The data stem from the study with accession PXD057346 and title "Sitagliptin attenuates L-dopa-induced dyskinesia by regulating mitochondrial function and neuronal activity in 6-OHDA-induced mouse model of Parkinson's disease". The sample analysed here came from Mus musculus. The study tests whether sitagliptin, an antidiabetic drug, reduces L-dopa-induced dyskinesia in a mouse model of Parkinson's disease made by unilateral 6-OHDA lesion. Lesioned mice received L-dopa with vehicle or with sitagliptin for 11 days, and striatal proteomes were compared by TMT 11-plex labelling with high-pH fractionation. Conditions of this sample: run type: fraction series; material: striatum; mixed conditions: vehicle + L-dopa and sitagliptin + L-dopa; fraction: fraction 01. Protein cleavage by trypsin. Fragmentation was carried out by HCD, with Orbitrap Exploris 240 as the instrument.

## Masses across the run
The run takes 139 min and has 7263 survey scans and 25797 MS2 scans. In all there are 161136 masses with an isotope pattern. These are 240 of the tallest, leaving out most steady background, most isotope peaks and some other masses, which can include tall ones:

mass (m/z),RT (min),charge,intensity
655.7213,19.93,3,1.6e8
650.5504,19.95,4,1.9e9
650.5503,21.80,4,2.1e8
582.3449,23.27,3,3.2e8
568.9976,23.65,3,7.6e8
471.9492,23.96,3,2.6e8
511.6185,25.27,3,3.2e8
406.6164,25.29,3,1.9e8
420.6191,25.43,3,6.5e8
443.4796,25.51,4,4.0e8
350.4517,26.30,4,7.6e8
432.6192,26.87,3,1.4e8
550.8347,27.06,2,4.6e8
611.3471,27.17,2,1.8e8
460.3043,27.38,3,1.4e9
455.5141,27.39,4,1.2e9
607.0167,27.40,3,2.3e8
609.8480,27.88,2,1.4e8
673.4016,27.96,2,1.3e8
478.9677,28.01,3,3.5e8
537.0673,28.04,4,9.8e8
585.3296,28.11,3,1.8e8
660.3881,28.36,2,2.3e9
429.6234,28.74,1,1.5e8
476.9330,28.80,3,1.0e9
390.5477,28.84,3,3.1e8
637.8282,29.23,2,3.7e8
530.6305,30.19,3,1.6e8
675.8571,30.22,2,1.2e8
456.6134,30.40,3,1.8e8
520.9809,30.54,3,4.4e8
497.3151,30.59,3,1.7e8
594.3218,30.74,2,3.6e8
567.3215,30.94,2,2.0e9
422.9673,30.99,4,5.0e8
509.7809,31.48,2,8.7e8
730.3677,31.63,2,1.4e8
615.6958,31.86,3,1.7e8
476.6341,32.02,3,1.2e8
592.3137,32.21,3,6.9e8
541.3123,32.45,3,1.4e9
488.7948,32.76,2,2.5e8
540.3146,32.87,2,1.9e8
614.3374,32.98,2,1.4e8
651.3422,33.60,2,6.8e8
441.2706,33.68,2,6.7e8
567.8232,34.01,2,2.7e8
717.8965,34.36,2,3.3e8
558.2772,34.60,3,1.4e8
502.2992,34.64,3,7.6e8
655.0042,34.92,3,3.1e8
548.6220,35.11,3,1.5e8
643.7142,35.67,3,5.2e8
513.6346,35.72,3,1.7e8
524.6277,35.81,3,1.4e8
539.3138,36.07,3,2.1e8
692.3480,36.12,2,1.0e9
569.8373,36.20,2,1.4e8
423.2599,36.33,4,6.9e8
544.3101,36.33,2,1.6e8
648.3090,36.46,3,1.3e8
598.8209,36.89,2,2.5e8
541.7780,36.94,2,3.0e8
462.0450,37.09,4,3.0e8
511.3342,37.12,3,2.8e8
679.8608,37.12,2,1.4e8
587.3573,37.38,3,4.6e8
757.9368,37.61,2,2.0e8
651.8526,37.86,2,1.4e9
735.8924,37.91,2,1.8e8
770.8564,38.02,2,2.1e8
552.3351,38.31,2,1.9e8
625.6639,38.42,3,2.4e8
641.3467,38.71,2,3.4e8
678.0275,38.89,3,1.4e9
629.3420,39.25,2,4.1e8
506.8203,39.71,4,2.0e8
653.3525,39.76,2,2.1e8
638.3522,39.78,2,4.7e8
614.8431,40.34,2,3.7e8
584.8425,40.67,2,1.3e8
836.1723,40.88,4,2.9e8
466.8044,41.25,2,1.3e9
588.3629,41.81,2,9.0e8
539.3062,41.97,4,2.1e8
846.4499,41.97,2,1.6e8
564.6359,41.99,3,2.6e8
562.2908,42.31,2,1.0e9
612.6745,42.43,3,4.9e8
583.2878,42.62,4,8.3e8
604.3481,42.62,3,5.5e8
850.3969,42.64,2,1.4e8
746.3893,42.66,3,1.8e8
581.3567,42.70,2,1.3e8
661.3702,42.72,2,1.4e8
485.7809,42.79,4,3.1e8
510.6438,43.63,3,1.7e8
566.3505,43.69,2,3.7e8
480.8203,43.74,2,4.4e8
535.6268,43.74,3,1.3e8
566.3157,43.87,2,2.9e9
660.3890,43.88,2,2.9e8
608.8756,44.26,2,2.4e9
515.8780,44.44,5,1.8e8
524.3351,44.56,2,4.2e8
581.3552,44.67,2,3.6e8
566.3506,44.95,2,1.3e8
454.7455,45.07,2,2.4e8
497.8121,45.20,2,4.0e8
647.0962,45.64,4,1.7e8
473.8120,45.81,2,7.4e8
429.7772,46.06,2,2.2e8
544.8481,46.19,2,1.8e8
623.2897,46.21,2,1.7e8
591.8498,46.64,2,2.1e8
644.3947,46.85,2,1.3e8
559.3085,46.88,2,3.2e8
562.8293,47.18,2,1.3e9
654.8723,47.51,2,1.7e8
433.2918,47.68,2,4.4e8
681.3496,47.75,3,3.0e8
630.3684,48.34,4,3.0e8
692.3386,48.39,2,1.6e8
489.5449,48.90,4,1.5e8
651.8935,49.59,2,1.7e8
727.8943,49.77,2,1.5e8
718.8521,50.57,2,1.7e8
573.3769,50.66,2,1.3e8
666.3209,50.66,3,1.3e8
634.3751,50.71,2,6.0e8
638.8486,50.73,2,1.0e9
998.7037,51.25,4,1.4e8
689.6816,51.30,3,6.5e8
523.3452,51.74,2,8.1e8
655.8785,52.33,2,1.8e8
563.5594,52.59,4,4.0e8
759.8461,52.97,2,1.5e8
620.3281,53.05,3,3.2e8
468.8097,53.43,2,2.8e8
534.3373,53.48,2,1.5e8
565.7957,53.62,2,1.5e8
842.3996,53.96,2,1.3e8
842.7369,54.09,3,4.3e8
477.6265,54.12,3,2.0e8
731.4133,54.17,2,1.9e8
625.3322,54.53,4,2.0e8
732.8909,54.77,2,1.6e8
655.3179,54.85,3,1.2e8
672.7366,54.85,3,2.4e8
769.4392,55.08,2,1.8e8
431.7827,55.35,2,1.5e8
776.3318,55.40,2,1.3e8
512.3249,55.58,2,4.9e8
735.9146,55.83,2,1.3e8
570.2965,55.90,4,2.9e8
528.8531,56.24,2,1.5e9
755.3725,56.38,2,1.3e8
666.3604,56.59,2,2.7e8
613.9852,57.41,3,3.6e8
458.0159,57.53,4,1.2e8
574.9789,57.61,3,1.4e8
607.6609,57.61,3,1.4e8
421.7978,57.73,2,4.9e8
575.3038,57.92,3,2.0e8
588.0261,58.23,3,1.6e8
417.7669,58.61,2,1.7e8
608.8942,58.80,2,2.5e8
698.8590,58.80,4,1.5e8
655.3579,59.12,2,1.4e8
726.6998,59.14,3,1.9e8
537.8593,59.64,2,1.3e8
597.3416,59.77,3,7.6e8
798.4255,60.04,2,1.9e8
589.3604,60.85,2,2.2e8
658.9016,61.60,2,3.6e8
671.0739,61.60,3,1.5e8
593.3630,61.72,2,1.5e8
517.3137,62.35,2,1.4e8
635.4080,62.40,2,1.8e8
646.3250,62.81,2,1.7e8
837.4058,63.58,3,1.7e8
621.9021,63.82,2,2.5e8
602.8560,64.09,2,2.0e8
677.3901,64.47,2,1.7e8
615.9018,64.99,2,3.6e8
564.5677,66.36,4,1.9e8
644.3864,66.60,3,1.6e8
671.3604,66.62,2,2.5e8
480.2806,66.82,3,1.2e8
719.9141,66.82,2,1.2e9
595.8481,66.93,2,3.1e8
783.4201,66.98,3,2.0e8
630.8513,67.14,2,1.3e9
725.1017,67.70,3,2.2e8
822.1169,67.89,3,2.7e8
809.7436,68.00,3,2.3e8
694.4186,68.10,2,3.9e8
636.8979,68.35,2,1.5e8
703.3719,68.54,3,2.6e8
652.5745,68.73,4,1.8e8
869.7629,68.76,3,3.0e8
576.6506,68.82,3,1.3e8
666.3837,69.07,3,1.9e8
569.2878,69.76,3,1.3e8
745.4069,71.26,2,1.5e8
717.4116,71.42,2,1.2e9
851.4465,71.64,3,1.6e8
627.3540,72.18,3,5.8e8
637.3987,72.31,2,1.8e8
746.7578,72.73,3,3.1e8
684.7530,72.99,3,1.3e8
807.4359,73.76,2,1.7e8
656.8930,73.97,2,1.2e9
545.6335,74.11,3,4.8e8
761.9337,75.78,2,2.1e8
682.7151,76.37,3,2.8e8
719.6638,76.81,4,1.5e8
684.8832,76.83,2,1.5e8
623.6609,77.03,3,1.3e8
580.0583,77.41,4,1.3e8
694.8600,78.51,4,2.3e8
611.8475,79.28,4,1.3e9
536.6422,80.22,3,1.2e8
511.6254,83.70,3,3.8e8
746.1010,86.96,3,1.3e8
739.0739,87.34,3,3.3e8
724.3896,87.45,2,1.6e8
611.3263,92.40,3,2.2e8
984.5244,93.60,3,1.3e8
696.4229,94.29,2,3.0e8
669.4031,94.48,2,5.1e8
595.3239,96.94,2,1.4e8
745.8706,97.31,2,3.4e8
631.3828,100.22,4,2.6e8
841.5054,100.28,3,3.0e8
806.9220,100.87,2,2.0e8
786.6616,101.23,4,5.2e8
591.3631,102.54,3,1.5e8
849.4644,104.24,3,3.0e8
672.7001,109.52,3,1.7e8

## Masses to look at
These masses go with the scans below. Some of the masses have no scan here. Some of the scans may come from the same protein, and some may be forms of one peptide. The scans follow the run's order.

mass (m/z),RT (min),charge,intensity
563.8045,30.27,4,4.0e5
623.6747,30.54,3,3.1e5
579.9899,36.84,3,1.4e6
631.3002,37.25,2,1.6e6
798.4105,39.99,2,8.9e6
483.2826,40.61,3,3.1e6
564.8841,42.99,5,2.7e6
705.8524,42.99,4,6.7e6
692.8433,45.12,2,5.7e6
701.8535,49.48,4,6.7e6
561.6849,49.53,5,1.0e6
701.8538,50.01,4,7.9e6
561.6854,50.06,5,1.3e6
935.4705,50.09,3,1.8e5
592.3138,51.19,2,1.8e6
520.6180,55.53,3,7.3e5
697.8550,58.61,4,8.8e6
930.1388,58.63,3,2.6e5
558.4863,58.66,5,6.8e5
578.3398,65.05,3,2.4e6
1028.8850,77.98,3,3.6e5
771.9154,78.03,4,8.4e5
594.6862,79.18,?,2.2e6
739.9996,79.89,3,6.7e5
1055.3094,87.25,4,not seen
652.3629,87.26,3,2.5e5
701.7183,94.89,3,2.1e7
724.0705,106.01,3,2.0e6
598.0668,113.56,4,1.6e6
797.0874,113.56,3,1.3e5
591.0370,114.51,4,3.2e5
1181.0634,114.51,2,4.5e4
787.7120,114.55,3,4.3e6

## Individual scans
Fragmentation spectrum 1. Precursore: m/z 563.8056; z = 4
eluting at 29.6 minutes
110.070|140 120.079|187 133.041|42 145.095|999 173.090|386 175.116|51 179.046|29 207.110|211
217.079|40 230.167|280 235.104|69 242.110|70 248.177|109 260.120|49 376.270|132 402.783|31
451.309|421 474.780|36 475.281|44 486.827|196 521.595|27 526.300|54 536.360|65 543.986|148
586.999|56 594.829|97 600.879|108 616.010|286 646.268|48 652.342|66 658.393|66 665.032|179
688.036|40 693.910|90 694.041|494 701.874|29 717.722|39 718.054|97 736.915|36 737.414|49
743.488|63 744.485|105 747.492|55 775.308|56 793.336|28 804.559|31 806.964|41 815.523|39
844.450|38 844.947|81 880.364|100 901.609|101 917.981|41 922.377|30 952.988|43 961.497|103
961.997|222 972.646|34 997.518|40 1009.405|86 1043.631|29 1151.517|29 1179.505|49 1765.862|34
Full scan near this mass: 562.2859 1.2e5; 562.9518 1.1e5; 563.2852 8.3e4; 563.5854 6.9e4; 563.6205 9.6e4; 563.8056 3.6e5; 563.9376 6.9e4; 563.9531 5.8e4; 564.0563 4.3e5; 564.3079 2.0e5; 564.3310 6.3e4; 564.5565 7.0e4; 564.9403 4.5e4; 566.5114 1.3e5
Interpretation: TASFSESRADEVAPAK(+229.16)K(+229.16), 99%
Ion assignments: a2 = 145.095 | y15+++ = 694.041 | y4++ = 451.309 | b2 = 173.090 | y13+++ = 616.010 | whole tag = 230.167 | int SF-CO = 207.110 | y5++ = 486.827 | immonium F = 120.079 | y14+++ = 665.032 | y11+++ = 543.986 | y1 = 376.270 | y7++ = 600.879 | y4 = 901.609 | y16+++ M+1 = 718.054 | y9++ = 693.910 | b3-H2O = 242.110 | int SF = 235.104 | y8++ = 658.393 | y6++ = 536.360 | y12+++ = 586.999 | b3 = 260.120 | y11-NH3++ = 806.964 | int SE = 217.079 | y16+++ = 717.722 | y5 = 972.646 | y3 = 804.559 | y3++ = 402.783

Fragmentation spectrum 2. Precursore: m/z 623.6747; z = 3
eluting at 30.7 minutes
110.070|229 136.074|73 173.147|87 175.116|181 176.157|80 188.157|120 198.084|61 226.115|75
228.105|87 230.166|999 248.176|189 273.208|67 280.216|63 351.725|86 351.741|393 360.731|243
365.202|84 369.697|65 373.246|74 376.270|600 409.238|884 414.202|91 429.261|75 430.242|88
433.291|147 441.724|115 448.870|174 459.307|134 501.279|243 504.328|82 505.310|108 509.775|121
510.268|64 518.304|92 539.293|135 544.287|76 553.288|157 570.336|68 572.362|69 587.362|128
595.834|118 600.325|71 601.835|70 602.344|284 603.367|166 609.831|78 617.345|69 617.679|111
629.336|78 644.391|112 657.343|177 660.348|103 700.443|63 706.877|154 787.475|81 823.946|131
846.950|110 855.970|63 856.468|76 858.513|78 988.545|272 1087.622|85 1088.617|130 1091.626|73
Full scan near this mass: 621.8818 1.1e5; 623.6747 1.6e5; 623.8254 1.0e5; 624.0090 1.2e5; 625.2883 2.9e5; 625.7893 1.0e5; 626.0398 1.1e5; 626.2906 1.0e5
Interpretation: (+229.16)-K(+229.16)DN(+0.98)SNSLQM(+15.99)K(+229.16), 95%
Ion assignments: whole tag = 230.166 | b3++ = 409.238 | y1 = 376.270 | precursor-CH4SO+++ = 602.344 | y7-CH4SO = 988.545 | b6++ = 553.288 | y2-CH4SO = 459.307 | y3-CH4SO = 587.362 | b5++ = 509.775 | b2++ = 351.725 | y5-CH4SO = 787.475 | b7++ = 609.831 | b6-H2O++ = 544.287 | y4-CH4SO = 700.443

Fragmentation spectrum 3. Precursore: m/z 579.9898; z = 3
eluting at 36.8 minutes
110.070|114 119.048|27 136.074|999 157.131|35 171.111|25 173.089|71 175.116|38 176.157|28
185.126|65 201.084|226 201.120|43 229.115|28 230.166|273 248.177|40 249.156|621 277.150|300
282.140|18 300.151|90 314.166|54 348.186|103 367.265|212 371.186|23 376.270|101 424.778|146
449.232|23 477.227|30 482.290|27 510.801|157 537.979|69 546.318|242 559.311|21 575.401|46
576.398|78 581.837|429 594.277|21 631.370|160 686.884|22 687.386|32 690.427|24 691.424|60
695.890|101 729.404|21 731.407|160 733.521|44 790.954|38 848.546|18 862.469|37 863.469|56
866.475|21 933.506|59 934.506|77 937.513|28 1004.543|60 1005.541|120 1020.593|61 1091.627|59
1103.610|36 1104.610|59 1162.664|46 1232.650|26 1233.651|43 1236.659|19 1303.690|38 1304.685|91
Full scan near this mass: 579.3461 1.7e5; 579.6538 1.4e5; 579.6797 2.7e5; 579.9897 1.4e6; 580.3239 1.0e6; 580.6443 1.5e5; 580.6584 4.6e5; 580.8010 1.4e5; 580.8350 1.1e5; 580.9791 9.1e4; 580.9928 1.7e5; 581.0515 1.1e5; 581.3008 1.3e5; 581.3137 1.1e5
Interpretation: YLAEVAAGDDK(+229.16)K(+229.16), 99%
Ion assignments: immonium Y = 136.074 | a2 = 249.156 | y7++ = 581.837 | b2 = 277.150 | whole tag = 230.166 | y6++ = 546.318 | int AE = 201.084 | y2++ = 367.265 | y10++ = 731.407 | y8++ = 631.370 | y5++ = 510.801 | y3++ = 424.778 | b3 = 348.186 | y9++ = 695.890 | y1 = 376.270 | int AEV = 300.151 | int AE-CO = 173.089 | int LA = 185.126 | y5 = 1020.593 | y6 = 1091.627 | int LAE = 314.166 | y7 = 1162.664 | y2 = 733.521 | int EV-CO = 201.120 | int LA-CO = 157.131 | y9-H2O++ M+1 = 687.386 | b4 = 477.227 | int EV = 229.115 | y4++ = 482.290 | int VA = 171.111 | a4 = 449.232 | int AEVA = 371.186 | y9-H2O++ = 686.884 | y3 = 848.546 | int AEV-H2O = 282.140

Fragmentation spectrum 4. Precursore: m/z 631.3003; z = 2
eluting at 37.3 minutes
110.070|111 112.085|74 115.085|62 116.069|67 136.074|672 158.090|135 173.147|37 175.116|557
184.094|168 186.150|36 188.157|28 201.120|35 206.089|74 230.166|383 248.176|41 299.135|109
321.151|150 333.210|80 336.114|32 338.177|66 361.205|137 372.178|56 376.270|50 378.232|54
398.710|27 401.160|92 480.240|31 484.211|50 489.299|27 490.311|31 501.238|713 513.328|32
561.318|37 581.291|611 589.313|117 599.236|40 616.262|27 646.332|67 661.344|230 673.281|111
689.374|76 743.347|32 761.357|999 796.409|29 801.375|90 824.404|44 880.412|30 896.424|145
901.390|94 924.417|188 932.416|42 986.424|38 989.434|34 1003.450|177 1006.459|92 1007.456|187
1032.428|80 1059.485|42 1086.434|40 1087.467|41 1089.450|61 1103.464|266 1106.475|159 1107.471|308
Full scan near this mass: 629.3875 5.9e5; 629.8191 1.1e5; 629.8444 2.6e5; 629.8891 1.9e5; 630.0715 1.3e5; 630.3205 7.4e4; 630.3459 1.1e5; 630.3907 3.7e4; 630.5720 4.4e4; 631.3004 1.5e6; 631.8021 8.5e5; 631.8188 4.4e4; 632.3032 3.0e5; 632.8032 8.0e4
Interpretation: (+229.16)-MK(+100.02)GDYYR, 90%
Ion assignments: b4 = 761.357 | y3 = 501.238 | immonium Y = 136.074 | y1 = 175.116 | whole tag = 230.166 | b5 = 924.417 | y2-NH3 = 321.151 | a5 = 896.424 | b1 = 361.205 | y1-NH3 = 158.090 | b2 = 589.313 | y5 = 673.281 | y6 = 901.390 | int K(+100.02)GD = 401.160 | a1 = 333.210 | immonium R-NH3 = 112.085 | b3 = 646.332 | y2 = 338.177 | b4-H2O++ = 372.178 | y3-NH3 = 484.211 | y4-NH3 = 599.236 | a2 = 561.318 | int GDY = 336.114 | b4-H2O = 743.347 | y4 = 616.262

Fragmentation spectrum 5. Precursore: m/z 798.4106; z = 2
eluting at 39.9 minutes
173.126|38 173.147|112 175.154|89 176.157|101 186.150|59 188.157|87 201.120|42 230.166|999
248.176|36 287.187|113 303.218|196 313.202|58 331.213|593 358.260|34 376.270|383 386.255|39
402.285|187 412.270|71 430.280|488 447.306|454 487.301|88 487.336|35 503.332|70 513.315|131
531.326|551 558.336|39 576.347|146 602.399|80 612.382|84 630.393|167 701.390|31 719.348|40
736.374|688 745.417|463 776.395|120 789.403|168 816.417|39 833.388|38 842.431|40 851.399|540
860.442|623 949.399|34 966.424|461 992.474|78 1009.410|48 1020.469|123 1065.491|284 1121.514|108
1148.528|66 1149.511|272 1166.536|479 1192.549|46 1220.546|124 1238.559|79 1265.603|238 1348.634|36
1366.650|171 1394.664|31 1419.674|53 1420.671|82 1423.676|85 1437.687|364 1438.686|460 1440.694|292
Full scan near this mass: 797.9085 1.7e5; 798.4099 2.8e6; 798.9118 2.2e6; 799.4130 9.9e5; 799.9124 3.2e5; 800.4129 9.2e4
Interpretation: (+229.16)-TVTVN(+0.98)DC(+57.02)EAK(+229.16), 99%
Ion assignments: whole tag = 230.166 | y4 = 736.374 | b6 = 860.442 | b1 = 331.213 | b3 = 531.326 | y5 = 851.399 | b2 = 430.280 | y8 = 1166.536 | b5 = 745.417 | y6 = 966.424 | y2 = 447.306 | y1 = 376.270 | y7 = 1065.491 | b8 = 1149.511 | y9 = 1265.603 | a1 = 303.218 | a2 = 402.285 | precursor-H2O++ = 789.403 | b4 = 630.393 | y3 = 576.347 | b3-H2O = 513.315 | b9 = 1220.546 | b7 = 1020.469 | a8 = 1121.514 | b4-H2O = 612.382 | a4 = 602.399 | a7 = 992.474 | b2-H2O = 412.270 | a3 = 503.332 | y8-H2O = 1148.528 | a9 = 1192.549 | int VT = 201.120 | b6-H2O = 842.431 | y4-NH3 = 719.348 | y3-H2O = 558.336 | int VT-CO = 173.126 | y5-H2O = 833.388 | y1-H2O = 358.260 | y6-NH3 = 949.399

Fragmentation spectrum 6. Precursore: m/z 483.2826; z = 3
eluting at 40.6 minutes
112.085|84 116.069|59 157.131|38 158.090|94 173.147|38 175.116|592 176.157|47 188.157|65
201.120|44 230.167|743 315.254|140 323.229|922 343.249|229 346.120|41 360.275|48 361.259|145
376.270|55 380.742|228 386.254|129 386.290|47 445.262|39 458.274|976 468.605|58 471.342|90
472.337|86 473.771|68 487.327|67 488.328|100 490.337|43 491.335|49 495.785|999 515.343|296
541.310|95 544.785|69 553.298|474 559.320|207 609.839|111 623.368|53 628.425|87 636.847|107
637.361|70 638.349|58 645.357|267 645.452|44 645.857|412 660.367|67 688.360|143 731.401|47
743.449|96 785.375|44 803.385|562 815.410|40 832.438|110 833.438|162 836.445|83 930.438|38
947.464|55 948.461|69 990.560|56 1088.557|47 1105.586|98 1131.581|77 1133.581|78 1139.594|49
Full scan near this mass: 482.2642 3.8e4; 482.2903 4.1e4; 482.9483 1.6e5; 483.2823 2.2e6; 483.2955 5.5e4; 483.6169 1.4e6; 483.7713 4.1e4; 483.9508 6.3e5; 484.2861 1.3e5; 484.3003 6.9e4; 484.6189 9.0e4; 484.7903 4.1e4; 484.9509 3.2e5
Interpretation: (+229.16)-LN(+0.98)TEDIK(+229.16)R, 99%
Ion assignments: y6++ = 495.785 | b2 = 458.274 | y3++ = 323.229 | whole tag = 230.167 | y1 = 175.116 | b5 = 803.385 | y7++ = 553.298 | y2-NH3 = 515.343 | b1 = 343.249 | y4++ = 380.742 | b3 = 559.320 | b4 = 688.360 | a1 = 315.254 | y7 = 1105.586 | y4-NH3 = 743.449 | b3-H2O = 541.310 | y1-NH3 = 158.090 | int IK(+229.16) = 471.342 | y3-NH3 = 628.425 | immonium R-NH3 = 112.085 | b7++ = 637.361 | y7-NH3++ = 544.785 | a4 = 660.367 | y6 = 990.560 | y7-NH3 = 1088.557 | b5-H2O = 785.375 | y3 = 645.452 | int N(+0.98)TE = 346.120 | y5++ = 445.262

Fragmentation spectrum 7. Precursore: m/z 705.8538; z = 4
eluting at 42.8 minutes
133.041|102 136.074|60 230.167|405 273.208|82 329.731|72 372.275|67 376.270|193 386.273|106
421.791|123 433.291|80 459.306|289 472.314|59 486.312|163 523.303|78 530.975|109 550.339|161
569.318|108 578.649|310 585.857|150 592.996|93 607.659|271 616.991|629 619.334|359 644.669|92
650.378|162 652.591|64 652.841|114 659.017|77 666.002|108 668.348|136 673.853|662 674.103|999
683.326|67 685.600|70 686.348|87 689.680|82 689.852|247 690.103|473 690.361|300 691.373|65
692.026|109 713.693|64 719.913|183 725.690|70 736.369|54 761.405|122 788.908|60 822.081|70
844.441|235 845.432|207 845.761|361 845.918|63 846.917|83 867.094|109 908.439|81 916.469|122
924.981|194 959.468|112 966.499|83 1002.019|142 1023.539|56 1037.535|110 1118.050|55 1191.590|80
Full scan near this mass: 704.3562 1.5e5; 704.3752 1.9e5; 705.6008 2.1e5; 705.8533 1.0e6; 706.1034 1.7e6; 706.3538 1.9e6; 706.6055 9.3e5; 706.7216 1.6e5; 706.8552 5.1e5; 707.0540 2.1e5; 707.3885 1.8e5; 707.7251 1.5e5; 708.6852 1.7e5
Interpretation: (+229.16)-AK(+229.16)LAEQAERYDDM(+15.99)AAC(+57.02)M(+15.99)K(+229.16), 99%
Ion assignments: b12+++ = 616.991 | precursor-CH4SO++++ M+1 = 690.103 | whole tag = 230.167 | y3-CH4SO = 619.334 | b11+++ = 578.649 | y2-CH4SO = 459.306 | precursor-CH4SO++++ = 689.852 | b12++ = 924.981 | y1 = 376.270 | b9-NH3++ = 719.913 | b5++ = 486.312 | b8++ = 650.378 | b6++ = 550.339 | b7++ = 585.857 | b4++ = 421.791 | b12-NH3++ = 916.469 | y5-CH4SO = 761.405 | b13+++ = 666.002 | b3++ = 386.273 | immonium C(cam) = 133.041 | b14+++ = 689.680 | a1 = 273.208 | y6-CH4SO = 908.439 | y2 = 523.303 | b2++ = 329.731 | y3 = 683.326 | immonium Y = 136.074

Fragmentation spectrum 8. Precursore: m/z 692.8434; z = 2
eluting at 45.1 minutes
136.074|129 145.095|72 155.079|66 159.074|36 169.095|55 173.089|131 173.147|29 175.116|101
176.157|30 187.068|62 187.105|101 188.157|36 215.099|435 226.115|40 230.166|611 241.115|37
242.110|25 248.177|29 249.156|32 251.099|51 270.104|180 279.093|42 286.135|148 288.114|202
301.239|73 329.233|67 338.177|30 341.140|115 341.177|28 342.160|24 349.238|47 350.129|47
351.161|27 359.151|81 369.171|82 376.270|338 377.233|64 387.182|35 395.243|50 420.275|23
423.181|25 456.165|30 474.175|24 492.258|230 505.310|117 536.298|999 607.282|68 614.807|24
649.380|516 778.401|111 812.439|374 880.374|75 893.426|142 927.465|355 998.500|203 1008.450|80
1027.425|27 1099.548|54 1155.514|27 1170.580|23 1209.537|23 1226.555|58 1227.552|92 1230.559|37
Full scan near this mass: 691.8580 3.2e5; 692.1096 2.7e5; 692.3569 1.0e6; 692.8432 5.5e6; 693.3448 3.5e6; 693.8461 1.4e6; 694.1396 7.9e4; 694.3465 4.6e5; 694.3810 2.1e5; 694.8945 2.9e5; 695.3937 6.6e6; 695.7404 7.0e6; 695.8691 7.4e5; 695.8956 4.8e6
Interpretation: VDATADYIC(+57.02)K(+229.16), 99%
Ion assignments: y2 = 536.298 | whole tag = 230.166 | y3 = 649.380 | b2 = 215.099 | y4 = 812.439 | y5 = 927.465 | y1 = 376.270 | y6 = 998.500 | int DAT = 288.114 | int DAT-H2O = 270.104 | b3 = 286.135 | int AT = 173.089 | immonium Y = 136.074 | a2 = 187.105 | b4-H2O = 369.171 | int DATA = 359.151 | int AT-CO = 145.095 | int AT-H2O = 155.079 | int DA = 187.068 | y7 = 1099.548 | int DY-CO = 251.099 | int ADY = 350.129 | int DY = 279.093 | int DA-CO = 159.074 | b4 = 387.182 | y8 = 1170.580

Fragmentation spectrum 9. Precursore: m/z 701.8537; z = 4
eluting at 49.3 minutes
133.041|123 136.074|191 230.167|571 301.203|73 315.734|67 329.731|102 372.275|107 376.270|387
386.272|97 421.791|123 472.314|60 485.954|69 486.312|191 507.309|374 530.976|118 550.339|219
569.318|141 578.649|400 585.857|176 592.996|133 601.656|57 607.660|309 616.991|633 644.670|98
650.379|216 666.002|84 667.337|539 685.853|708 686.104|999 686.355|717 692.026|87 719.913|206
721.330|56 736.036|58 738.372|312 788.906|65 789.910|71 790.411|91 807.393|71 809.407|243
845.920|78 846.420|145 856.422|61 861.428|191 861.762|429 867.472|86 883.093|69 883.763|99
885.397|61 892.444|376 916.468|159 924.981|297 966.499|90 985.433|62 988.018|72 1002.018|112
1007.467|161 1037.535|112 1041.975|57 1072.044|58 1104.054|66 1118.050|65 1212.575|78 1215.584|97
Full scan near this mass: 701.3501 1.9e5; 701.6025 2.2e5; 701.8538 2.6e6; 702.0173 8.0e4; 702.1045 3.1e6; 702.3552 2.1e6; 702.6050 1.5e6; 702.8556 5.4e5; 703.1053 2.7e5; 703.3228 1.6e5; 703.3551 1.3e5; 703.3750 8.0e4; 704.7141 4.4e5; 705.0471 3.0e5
Against scan 7, this peptide measures about 16.00 Da lighter. The peaks in common include scan 7's b6++, b7++, b8++, b11+++, b12++, b12+++, b13+++ and y1. Shifted by that mass: that scan's y2 to 507.309, y3 to 667.337.
Interpretation: (+229.16)-AK(+229.16)LAEQAERYDDM(+15.99)AAC(+57.02)MK(+229.16), 99%
Ion assignments: precursor-CH4SO++++ M+1 = 686.104 | precursor-CH4SO++++ M+2 = 686.355 | precursor-CH4SO++++ = 685.853 | b12+++ = 616.991 | whole tag = 230.167 | y3 = 667.337 | b11+++ = 578.649 | y1 = 376.270 | y6-CH4SO = 892.444 | y2 = 507.309 | y4 = 738.372 | b12++ = 924.981 | y5 = 809.407 | b6++ = 550.339 | b8++ = 650.379 | b9-NH3++ = 719.913 | immonium Y = 136.074 | b5++ = 486.312 | b7++ = 585.857 | y7-CH4SO = 1007.467 | b12-NH3++ = 916.468 | immonium C(cam) = 133.041 | b4++ = 421.791 | b2++ = 329.731 | b3++ = 386.272 | b11++ = 867.472 | b13+++ = 666.002 | b1 = 301.203 | b9+++ = 485.954

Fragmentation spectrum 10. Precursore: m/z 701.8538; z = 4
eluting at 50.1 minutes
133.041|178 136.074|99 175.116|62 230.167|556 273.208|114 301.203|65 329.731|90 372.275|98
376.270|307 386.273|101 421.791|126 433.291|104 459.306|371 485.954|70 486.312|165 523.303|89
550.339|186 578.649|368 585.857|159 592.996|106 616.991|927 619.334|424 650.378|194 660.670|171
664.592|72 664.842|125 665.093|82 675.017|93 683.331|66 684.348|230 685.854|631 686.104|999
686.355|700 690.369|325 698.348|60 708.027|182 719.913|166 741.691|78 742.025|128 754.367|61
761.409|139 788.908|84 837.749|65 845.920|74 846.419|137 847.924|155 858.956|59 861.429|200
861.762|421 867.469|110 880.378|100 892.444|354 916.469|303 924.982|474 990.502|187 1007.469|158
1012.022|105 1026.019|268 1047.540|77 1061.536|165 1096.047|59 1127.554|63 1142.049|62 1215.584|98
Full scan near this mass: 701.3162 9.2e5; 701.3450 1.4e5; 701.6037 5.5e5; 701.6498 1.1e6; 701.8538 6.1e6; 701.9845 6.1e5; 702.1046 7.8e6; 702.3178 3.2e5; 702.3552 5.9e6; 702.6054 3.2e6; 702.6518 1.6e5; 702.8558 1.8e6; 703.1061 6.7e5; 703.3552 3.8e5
The same precursor as scan 9. A modification may sit on another residue here, which would move the fragments between the two sites. Shared peaks include that scan's b7++, b8++, b9+++, b11++, b11+++, b12++, b12+++ and y1.
Interpretation: (+229.16)-AK(+229.16)LAEQAERYDDMAAC(+57.02)M(+15.99)K(+229.16), 99%
Ion assignments: precursor-CH4SO++++ M+1 = 686.104 | b12+++ = 616.991 | precursor-CH4SO++++ M+2 = 686.355 | precursor-CH4SO++++ = 685.854 | whole tag = 230.167 | b12++ = 924.982 | y3-CH4SO = 619.334 | y2-CH4SO = 459.306 | b11+++ = 578.649 | y6-CH4SO = 892.444 | y4-CH4SO = 690.369 | y1 = 376.270 | b12-NH3++ = 916.469 | b14++ = 1026.019 | b14+++ = 684.348 | b8++ = 650.378 | b13++ = 990.502 | b6++ = 550.339 | b15+++ = 708.027 | immonium C(cam) = 133.041 | b13+++ = 660.670 | b9-NH3++ = 719.913 | b5++ = 486.312 | b15++ = 1061.536 | b7++ = 585.857 | y7-CH4SO = 1007.469 | y5-CH4SO = 761.409 | b4++ = 421.791 | a1 = 273.208 | b11++ = 867.469 | b3++ = 386.273 | immonium Y = 136.074 | b2++ = 329.731 | y2 = 523.303 | b9+++ = 485.954 | y3 = 683.331 | b1 = 301.203 | y4 = 754.367 | b11-NH3++ = 858.956

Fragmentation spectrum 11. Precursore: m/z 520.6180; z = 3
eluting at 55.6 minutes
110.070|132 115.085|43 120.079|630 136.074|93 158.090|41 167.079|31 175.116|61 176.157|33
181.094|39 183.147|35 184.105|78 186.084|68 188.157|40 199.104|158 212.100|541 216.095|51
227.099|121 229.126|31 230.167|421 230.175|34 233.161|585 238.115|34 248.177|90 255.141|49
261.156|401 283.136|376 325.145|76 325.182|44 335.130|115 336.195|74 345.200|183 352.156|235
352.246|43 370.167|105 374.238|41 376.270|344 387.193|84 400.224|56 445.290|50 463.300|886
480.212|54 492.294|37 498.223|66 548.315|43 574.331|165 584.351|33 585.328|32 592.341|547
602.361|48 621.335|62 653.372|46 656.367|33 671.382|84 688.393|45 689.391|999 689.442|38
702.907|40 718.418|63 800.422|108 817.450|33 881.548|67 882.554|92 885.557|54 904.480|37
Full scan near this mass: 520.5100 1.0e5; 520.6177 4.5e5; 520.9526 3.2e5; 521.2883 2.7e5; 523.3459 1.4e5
Interpretation: FLIPNASQPESK(+229.16), 99%
Ion assignments: y4 = 689.391 | y2 = 463.300 | immonium F = 120.079 | a2 = 233.161 | y3 = 592.341 | int PN = 212.100 | whole tag = 230.167 | b2 = 261.156 | int PNA = 283.136 | y1 = 376.270 | y4++ = 345.200 | y3-H2O = 574.331 | int PE-CO = 199.104 | int PE = 227.099 | y5-NH3 = 800.422 | int PNAS = 370.167 | y4-H2O = 671.382 | int PN-CO = 184.105 | y4-H2O++ = 336.195 | int NA = 186.084 | int PNASQ = 498.223 | y5-H2O++ = 400.224 | int SQ = 216.095 | y2-H2O = 445.290 | int IPN = 325.182 | int NA-CO = 158.090 | b3 = 374.238 | y6 = 904.480 | b6 = 656.367 | y5 = 817.450 | b5 = 585.328

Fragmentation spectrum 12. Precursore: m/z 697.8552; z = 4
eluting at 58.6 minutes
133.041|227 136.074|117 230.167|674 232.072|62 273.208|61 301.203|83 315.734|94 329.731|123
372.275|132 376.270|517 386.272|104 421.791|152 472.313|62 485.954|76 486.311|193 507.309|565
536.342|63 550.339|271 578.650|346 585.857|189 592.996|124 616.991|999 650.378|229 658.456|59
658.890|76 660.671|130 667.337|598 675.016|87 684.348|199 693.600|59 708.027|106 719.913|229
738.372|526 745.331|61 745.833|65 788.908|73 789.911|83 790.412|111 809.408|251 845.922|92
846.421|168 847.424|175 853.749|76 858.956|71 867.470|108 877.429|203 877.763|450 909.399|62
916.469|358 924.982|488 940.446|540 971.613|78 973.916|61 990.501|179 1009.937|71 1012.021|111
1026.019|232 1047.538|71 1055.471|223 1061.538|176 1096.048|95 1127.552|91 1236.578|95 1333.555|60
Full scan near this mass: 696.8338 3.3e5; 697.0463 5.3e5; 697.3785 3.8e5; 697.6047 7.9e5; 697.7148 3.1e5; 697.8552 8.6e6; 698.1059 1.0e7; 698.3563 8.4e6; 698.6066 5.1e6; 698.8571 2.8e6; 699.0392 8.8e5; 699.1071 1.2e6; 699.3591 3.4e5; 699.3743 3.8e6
Compared with scan 9, the neutral mass is about 15.99 Da lighter. Recurring here: scan 9's b11+++, b12++, b12+++, y1, y2, y3, y4 and y5. Shifted by that mass, divided by the ion's charge: scan 9's b13+++ to 660.671.
Interpretation: (+229.16)-AK(+229.16)LAEQAERYDDMAAC(+57.02)MK(+229.16), 99%
Ion assignments: b12+++ = 616.991 | whole tag = 230.167 | y3 = 667.337 | y2 = 507.309 | y6 = 940.446 | y4 = 738.372 | y1 = 376.270 | b12++ = 924.982 | b12-NH3++ = 916.469 | b11+++ = 578.650 | b6++ = 550.339 | y5 = 809.408 | b14++ = 1026.019 | b8++ = 650.378 | b9-NH3++ = 719.913 | immonium C(cam) = 133.041 | y7 = 1055.471 | b14+++ = 684.348 | b5++ = 486.311 | b7++ = 585.857 | b13++ = 990.501 | b15++ = 1061.538 | b4++ = 421.791 | b13+++ = 660.671 | b2++ = 329.731 | immonium Y = 136.074 | b11++ = 867.470 | b15+++ = 708.027 | b3++ = 386.272 | b1 = 301.203 | b5 = 971.613 | b9+++ = 485.954 | b11-NH3++ = 858.956 | y10++ M+1 = 745.833 | y13++ = 909.399 | int AC(+57.02) = 232.072 | y14++ = 973.916 | a1 = 273.208 | y10++ = 745.331 | y9 = 1333.555 | b2 = 658.456 | precursor-NH3++++ = 693.600

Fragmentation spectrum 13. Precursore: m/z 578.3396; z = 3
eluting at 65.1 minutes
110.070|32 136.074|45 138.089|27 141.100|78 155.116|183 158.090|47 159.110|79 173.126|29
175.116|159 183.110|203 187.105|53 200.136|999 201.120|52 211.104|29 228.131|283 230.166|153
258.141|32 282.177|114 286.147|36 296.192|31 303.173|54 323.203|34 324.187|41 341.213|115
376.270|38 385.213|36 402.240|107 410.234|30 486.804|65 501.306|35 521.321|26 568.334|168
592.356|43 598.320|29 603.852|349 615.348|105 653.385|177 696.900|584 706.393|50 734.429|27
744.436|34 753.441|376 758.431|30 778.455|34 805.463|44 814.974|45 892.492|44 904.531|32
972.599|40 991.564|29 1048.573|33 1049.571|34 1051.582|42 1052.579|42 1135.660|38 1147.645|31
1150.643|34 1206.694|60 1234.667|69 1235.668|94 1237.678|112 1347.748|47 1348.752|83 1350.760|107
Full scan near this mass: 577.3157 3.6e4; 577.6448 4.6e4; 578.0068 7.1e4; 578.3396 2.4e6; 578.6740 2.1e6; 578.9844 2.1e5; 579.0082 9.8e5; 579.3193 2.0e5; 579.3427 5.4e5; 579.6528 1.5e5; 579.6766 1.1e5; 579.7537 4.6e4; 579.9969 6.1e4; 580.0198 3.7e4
Interpretation: NLLSVAYK(+229.16)NVVGAR, 99%
Ion assignments: a2 = 200.136 | y11++ = 696.900 | y12++ = 753.441 | y9++ = 603.852 | b2 = 228.131 | int LS-H2O = 183.110 | y10++ = 653.385 | y8++ = 568.334 | y1 = 175.116 | whole tag = 230.166 | b3 = 341.213 | y4 = 402.240 | y6 = 615.348 | int SV-CO = 159.110 | y7++ = 486.804 | y9 = 1206.694 | y3 = 303.173 | int SV = 187.105 | int LS = 201.120 | int AYK(+229.16)N = 706.393 | y1-NH3 = 158.090 | immonium Y = 136.074 | int AYK(+229.16) = 592.356 | b3-NH3 = 324.187 | y7 = 972.599 | y8 = 1135.660 | y4-NH3 = 385.213 | y3-NH3 = 286.147 | y5 = 501.306 | b3-H2O = 323.203 | b12++ = 744.436 | int SVA = 258.141 | b4-H2O = 410.234 | int LS-CO = 173.126 | y6-NH3 = 598.320 | b2-NH3 = 211.104 | int YK(+229.16)NV = 734.429 | int YK(+229.16) = 521.321

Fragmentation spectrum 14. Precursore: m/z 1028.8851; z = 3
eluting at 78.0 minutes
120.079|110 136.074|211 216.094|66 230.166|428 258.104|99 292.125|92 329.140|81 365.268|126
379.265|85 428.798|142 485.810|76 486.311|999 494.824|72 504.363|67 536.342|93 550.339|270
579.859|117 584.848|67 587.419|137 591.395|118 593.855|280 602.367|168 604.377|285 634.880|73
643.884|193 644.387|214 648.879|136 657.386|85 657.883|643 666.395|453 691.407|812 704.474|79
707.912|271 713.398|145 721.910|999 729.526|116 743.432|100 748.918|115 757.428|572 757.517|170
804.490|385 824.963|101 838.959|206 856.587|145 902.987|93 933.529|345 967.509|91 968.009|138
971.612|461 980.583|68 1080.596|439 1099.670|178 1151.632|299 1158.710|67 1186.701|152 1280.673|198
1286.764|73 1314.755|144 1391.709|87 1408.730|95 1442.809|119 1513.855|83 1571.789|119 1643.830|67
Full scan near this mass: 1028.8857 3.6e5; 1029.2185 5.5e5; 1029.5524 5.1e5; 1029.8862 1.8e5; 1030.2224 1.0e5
Interpretation: (+229.16)-K(+229.16)GIVDQSQQAYQEAFEISK(+100.02)K(+229.16), 90%
Ion assignments: b5++ = 486.311 | b9++ = 721.910 | y3 = 691.407 | b8++ = 657.883 | b10++ = 757.428 | b5 = 971.612 | y6 = 1080.596 | whole tag = 230.166 | y4 = 804.490 | y5 = 933.529 | y7 = 1151.632 | y2 = 604.377 | b7++ = 593.855 | b6++ = 550.339 | immonium Y = 136.074 | b11++ = 838.959 | y8 = 1280.673 | b6 = 1099.670 | b3 = 757.517 | b7 = 1186.701 | b9-NH3++ = 713.398 | b4 = 856.587 | b8 = 1314.755 | b4++ = 428.798 | b13++ M+1 = 968.009 | b1 = 587.419 | b8-H2O++ = 648.879 | b9 = 1442.809 | y10 = 1571.789 | a3 = 729.526 | b10-NH3++ = 748.918 | immonium F = 120.079 | int QE = 258.104 | y9 = 1408.730 | b12++ = 902.987 | int YQ = 292.125 | b13++ = 967.509 | y9-NH3 = 1391.709 | b3++ = 379.265 | b10 = 1513.855 | int QEA = 329.140 | a8 = 1286.764 | b7-H2O++ = 584.848 | a7 = 1158.710 | int QS = 216.094

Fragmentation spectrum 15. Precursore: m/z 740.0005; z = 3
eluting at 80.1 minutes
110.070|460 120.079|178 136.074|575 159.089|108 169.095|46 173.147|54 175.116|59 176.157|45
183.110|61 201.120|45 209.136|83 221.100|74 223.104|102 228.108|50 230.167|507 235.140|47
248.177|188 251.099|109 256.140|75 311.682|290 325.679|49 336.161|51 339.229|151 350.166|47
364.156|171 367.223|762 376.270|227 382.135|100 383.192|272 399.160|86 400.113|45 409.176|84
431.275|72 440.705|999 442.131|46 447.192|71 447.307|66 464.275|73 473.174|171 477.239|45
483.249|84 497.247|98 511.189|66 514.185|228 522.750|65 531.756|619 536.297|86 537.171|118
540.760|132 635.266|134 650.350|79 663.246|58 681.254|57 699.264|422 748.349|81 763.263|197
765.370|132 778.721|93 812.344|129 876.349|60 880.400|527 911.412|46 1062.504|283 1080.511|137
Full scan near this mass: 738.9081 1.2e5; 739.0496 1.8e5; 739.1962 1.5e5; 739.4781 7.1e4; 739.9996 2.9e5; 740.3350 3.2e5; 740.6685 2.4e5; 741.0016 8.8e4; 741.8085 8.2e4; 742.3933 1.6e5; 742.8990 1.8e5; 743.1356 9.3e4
Interpretation: (+229.16)-HPWDDISYVLPEHM(+15.99)SM(+15.99), 99%
Ion assignments: b5++ = 440.705 | b1 = 367.223 | b7-H2O++ = 531.756 | immonium Y = 136.074 | b5 = 880.400 | whole tag = 230.167 | immonium H = 110.070 | y6-CH4SO = 699.264 | b7-H2O = 1062.504 | b4++ = 383.192 | int PWDD = 514.185 | y6 = 763.263 | y4-CH4SO = 473.174 | int PEH = 364.156 | a1 = 339.229 | b7 = 1080.511 | b4 = 765.370 | b7++ = 540.760 | y7-CH4SO = 812.344 | y4 = 537.171 | int SY = 251.099 | immonium W = 159.089 | int SY-CO = 223.104 | y6++ = 382.135 | b6++ = 497.247 | int PWD = 399.160 | b3 = 650.350 | b2 = 464.275 | int PEHM(+15.99) = 511.189 | int IS-H2O = 183.110 | y7 = 876.349 | b3++ = 325.679 | int SYV = 350.166 | y8-CH4SO = 911.412 | int IS = 201.120 | int LPEH = 477.239 | y3 = 400.113

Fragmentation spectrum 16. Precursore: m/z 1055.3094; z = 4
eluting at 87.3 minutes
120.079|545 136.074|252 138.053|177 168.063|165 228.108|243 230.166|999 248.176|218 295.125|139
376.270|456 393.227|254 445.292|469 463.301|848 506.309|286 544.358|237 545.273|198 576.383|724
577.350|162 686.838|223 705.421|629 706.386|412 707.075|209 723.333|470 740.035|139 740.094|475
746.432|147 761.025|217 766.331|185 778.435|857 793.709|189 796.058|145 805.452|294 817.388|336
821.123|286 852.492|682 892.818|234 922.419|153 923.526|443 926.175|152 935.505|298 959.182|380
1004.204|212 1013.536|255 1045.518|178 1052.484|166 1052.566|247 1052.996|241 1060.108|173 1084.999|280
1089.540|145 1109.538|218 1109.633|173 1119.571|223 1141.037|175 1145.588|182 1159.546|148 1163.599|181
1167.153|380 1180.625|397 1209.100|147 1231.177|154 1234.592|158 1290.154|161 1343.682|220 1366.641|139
Interpretation: (+229.16)-YLAEVAAGDDK(+229.16)K(+229.16)GIVDQSQQAYQEAFEISK(+229.16), 99%
Ion assignments: whole tag = 230.166 | b16+++ = 778.435 | y2 = 463.301 | y3 = 576.383 | y5 = 852.492 | y4 = 705.421 | immonium F = 120.079 | b15+++ = 740.094 | y2-H2O = 445.292 | y1 = 376.270 | y6 = 923.526 | b4 = 706.386 | y8 = 1180.625 | b21+++ = 959.182 | b16++ = 1167.153 | b20+++ = 935.505 | b5 = 805.452 | b2 = 506.309 | b17+++ = 821.123 | b22+++ = 1013.536 | b1 = 393.227 | immonium Y = 136.074 | y7 = 1052.566 | b19+++ = 892.818 | b9 = 1119.571 | y9 = 1343.682 | b14+++ = 707.075 | y8-NH3 = 1163.599 | b15++ = 1109.633 | b14++ = 1060.108 | b3 = 577.350 | b10 = 1234.592 | b17++ = 1231.177

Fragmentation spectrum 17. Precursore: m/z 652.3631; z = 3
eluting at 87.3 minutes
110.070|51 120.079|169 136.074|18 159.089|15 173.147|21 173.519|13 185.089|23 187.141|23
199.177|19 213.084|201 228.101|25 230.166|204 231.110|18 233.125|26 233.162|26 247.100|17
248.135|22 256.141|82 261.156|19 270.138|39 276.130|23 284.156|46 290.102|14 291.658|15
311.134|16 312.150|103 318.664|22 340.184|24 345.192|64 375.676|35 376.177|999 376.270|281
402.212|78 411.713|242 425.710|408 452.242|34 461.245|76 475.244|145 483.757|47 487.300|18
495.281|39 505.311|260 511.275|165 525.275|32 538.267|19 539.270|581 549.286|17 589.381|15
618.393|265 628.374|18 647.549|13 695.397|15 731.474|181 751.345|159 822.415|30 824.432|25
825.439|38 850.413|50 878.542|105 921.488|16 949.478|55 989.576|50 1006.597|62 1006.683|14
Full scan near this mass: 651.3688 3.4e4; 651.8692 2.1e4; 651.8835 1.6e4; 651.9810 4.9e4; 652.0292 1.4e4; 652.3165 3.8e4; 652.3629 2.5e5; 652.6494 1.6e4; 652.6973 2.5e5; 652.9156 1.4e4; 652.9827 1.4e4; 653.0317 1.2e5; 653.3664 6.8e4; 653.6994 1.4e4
Interpretation: (+229.16)-N(+0.98)GHPDVVQFLLEK(+229.16), 99%
Ion assignments: b5++ = 376.177 | b3 = 539.270 | b6++ = 425.710 | y1 = 376.270 | y3 = 618.393 | y2 = 505.311 | whole tag = 230.166 | int PD = 213.084 | y4 = 731.474 | immonium F = 120.079 | a3 = 511.275 | b5 = 751.345 | b7++ = 475.244 | y5 = 878.542 | int PDV = 312.150 | b2 = 402.212 | b1 = 345.192 | y6 = 1006.597 | b7 = 949.478 | immonium H = 110.070 | y6-NH3 = 989.576 | b6 = 850.413 | b3++ = 270.138 | a6 = 822.415 | int FL-CO = 233.162 | int QF = 276.130 | int PD-CO = 185.089 | b4++ = 318.664 | int QF-CO = 248.135 | int FL = 261.156 | y2-H2O = 487.300 | a7 = 921.488

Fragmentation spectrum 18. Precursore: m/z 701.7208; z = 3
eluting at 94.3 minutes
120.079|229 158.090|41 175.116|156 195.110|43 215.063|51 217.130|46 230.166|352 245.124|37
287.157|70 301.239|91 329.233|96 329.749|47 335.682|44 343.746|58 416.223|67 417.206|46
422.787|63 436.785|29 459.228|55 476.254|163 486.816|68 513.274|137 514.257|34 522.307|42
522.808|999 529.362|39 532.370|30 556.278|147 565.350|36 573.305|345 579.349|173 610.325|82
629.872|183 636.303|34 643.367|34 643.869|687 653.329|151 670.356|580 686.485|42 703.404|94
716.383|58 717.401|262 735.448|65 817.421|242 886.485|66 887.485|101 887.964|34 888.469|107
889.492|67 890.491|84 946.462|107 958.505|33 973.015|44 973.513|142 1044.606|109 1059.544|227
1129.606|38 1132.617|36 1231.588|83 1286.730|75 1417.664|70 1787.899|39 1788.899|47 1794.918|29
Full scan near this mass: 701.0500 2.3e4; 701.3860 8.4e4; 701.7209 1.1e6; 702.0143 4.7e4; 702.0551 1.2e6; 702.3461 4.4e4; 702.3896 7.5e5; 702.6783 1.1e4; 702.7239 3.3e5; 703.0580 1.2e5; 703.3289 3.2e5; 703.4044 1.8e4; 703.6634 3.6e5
Interpretation: (+229.16)-VK(+229.16)WGDIEFPPPFGR, 99%
Ion assignments: b5++ = 522.808 | b7++ = 643.869 | y6 = 670.356 | whole tag = 230.166 | y5 = 573.305 | b8++ = 717.401 | y7 = 817.421 | immonium F = 120.079 | y9 = 1059.544 | b6++ = 579.349 | y4 = 476.254 | y1 = 175.116 | y6-NH3 = 653.329 | y5-NH3 = 556.278 | b5 = 1044.606 | y8 = 946.462 | b1 = 329.233 | a1 = 301.239 | y11 = 1231.588 | b7 = 1286.730 | y5++ = 287.157 | y12 = 1417.664 | int K(+229.16)WGD = 716.383 | b2++ = 343.746 | y4-NH3 = 459.228 | int FP-CO = 217.130 | y6++ = 335.682 | int PP = 195.110 | b2 = 686.485 | y1-NH3 = 158.090 | int FP = 245.124 | y13++ = 887.964 | b3++ = 436.785

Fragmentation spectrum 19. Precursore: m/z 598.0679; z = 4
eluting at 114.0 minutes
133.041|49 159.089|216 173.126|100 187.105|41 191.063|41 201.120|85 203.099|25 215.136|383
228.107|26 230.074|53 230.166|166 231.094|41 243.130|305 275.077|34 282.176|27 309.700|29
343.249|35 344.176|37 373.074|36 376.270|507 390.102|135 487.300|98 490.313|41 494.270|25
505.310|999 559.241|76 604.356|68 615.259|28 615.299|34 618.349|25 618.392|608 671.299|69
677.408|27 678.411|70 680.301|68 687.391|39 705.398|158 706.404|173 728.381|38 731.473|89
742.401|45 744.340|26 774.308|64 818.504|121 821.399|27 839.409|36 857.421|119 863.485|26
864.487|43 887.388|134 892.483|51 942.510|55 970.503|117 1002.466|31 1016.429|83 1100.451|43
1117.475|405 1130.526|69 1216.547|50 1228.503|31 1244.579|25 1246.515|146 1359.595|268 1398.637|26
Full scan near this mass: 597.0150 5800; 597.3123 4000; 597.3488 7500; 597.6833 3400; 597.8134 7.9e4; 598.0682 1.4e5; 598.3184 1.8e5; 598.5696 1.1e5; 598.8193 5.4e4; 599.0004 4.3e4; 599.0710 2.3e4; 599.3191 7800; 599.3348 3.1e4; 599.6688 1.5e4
Interpretation: IETELRDIC(+57.02)NDVLSLLEK(+229.16), 99%
Ion assignments: y2 = 505.310 | y3 = 618.392 | y1 = 376.270 | a2 = 215.136 | b2 = 243.130 | b11 = 1359.595 | whole tag = 230.166 | int C(+57.02)ND = 390.102 | y5 = 818.504 | b7 = 857.421 | b8 = 970.503 | int LS-CO = 173.126 | y2-H2O = 487.300 | y4 = 731.473 | int LS = 201.120 | b11-H2O++ = 671.299 | b9 = 1130.526 | b11++ = 680.301 | a8 = 942.510 | int ND = 230.074 | immonium C(cam) = 133.041 | b6 = 742.401 | int ET = 231.094 | b3 = 344.176 | b7-H2O = 839.409 | int C(+57.02)N = 275.077 | y3++ = 309.700 | int ET-CO = 203.099 | b10 = 1244.579

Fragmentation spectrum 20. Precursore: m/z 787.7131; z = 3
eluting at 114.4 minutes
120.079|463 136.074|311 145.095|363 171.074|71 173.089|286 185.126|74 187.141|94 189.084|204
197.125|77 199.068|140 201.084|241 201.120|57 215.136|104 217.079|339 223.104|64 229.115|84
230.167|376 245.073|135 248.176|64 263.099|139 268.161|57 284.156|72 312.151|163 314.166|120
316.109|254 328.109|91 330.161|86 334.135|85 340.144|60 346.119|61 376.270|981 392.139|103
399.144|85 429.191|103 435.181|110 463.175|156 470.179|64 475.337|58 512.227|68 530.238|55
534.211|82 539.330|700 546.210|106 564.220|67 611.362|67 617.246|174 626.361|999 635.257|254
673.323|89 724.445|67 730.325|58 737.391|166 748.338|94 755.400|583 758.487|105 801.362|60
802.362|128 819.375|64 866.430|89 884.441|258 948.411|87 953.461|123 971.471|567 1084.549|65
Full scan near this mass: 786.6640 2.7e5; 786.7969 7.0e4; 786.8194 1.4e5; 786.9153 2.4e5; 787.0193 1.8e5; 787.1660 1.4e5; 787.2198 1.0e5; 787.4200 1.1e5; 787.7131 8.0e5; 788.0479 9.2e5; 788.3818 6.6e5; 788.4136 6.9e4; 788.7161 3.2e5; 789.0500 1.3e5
Interpretation: TAFDEAIAELDTLSEESYK(+229.16), 99%
Ion assignments: y3 = 626.361 | y1 = 376.270 | y2 = 539.330 | y4 = 755.400 | y6 = 971.471 | immonium F = 120.079 | whole tag = 230.167 | a2 = 145.095 | int DT = 217.079 | immonium Y = 136.074 | b2 = 173.089 | y5 = 884.441 | int DEA = 316.109 | b6 = 635.257 | int EA = 201.084 | int DT-CO = 189.084 | b6-H2O = 617.246 | y4-H2O = 737.391 | int LDT-H2O = 312.151 | int AFDE = 463.175 | int DT-H2O = 199.068 | int FD = 263.099 | int DE = 245.073 | y6-H2O = 953.461 | int EAI = 314.166 | b4 = 435.181 | b5-H2O = 546.210 | int TL = 215.136 | int DEAI = 429.191 | int FDE = 392.139 | int TL-CO = 187.141 | b7 = 748.338 | int SEE-H2O = 328.109 | y5-H2O = 866.430 | b9 = 948.411 | int LDT = 330.161 | int AFD = 334.135 | int LD = 229.115 | int TL-H2O = 197.125 | int AI = 185.126 | b5 = 564.220 | y7 = 1084.549 | b8 = 819.375 | int SEE = 346.119 | b8-H2O = 801.362 | b7-H2O = 730.325 | int LS = 201.120

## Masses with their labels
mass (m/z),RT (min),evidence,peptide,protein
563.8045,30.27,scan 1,TASFSESRADEVAPAK(+229.16)K(+229.16),Acly
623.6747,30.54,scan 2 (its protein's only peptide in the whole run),(+229.16)-K(+229.16)DN(+0.98)SNSLQM(+15.99)K(+229.16),Rasgrp2 (rests on one peptide)
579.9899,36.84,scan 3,YLAEVAAGDDK(+229.16)K(+229.16),Ywhaz
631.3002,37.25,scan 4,(+229.16)-MK(+100.02)GDYYR,Ywhaz (or a close relative)
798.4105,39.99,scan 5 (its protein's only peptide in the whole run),(+229.16)-TVTVN(+0.98)DC(+57.02)EAK(+229.16),Slc6a11 (rests on one peptide)
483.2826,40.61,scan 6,(+229.16)-LN(+0.98)TEDIK(+229.16)R,Acly
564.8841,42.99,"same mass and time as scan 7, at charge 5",(+229.16)-AK(+229.16)LAEQAERYDDM(+15.99)AAC(+57.02)M(+15.99)K(+229.16),Ywhaz
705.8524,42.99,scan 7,(+229.16)-AK(+229.16)LAEQAERYDDM(+15.99)AAC(+57.02)M(+15.99)K(+229.16),Ywhaz
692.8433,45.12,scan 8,VDATADYIC(+57.02)K(+229.16),Acly
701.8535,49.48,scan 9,(+229.16)-AK(+229.16)LAEQAERYDDM(+15.99)AAC(+57.02)MK(+229.16),Ywhaz
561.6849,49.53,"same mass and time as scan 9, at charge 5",(+229.16)-AK(+229.16)LAEQAERYDDM(+15.99)AAC(+57.02)MK(+229.16),Ywhaz
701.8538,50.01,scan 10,(+229.16)-AK(+229.16)LAEQAERYDDMAAC(+57.02)M(+15.99)K(+229.16),Ywhaz
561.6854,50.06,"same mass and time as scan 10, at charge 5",(+229.16)-AK(+229.16)LAEQAERYDDMAAC(+57.02)M(+15.99)K(+229.16),Ywhaz
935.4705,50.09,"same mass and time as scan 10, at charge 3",(+229.16)-AK(+229.16)LAEQAERYDDMAAC(+57.02)M(+15.99)K(+229.16),Ywhaz
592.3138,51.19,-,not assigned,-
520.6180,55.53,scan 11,FLIPNASQPESK(+229.16),Ywhaz
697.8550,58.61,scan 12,(+229.16)-AK(+229.16)LAEQAERYDDMAAC(+57.02)MK(+229.16),Ywhaz
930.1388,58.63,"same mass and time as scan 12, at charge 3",(+229.16)-AK(+229.16)LAEQAERYDDMAAC(+57.02)MK(+229.16),Ywhaz
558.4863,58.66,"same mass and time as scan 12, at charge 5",(+229.16)-AK(+229.16)LAEQAERYDDMAAC(+57.02)MK(+229.16),Ywhaz
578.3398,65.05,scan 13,NLLSVAYK(+229.16)NVVGAR,Ywhaz (or a close relative)
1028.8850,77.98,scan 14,(+229.16)-K(+229.16)GIVDQSQQAYQEAFEISK(+100.02)K(+229.16),Ywhaz
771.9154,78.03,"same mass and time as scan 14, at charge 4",(+229.16)-K(+229.16)GIVDQSQQAYQEAFEISK(+100.02)K(+229.16),Ywhaz
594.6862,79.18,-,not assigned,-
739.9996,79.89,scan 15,(+229.16)-HPWDDISYVLPEHM(+15.99)SM(+15.99),Acly
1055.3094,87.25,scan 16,(+229.16)-YLAEVAAGDDK(+229.16)K(+229.16)GIVDQSQQAYQEAFEISK(+229.16),Ywhaz
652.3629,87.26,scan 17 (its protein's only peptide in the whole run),(+229.16)-N(+0.98)GHPDVVQFLLEK(+229.16),Nudt12 (rests on one peptide)
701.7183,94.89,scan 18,(+229.16)-VK(+229.16)WGDIEFPPPFGR,Acly
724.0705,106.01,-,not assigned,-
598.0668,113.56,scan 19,IETELRDIC(+57.02)NDVLSLLEK(+229.16),Ywhaz
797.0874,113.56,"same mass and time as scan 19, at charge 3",IETELRDIC(+57.02)NDVLSLLEK(+229.16),Ywhaz
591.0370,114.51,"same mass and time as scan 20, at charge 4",TAFDEAIAELDTLSEESYK(+229.16),Ywhaz
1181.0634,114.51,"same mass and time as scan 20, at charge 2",TAFDEAIAELDTLSEESYK(+229.16),Ywhaz
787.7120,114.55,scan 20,TAFDEAIAELDTLSEESYK(+229.16),Ywhaz

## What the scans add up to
- Scans 1, 6, 8, 15 and 18: 5 peptides of ATP-citrate synthase (Acly, Q91V92). These scans cover residues 160-167, 221-244, 453-469 and 1076-1091 of its 1091 residues.
- Scans 3, 4, 7, 9, 10, 11, 12, 13, 14, 16, 19 and 20: 9 peptides of 14-3-3 protein zeta/delta (Ywhaz, P63101). These scans cover residues 10-27, 42-55, 86-115, 121-158 and 194-212 of its 245 residues. 2 of the peptides could also come from a close relative.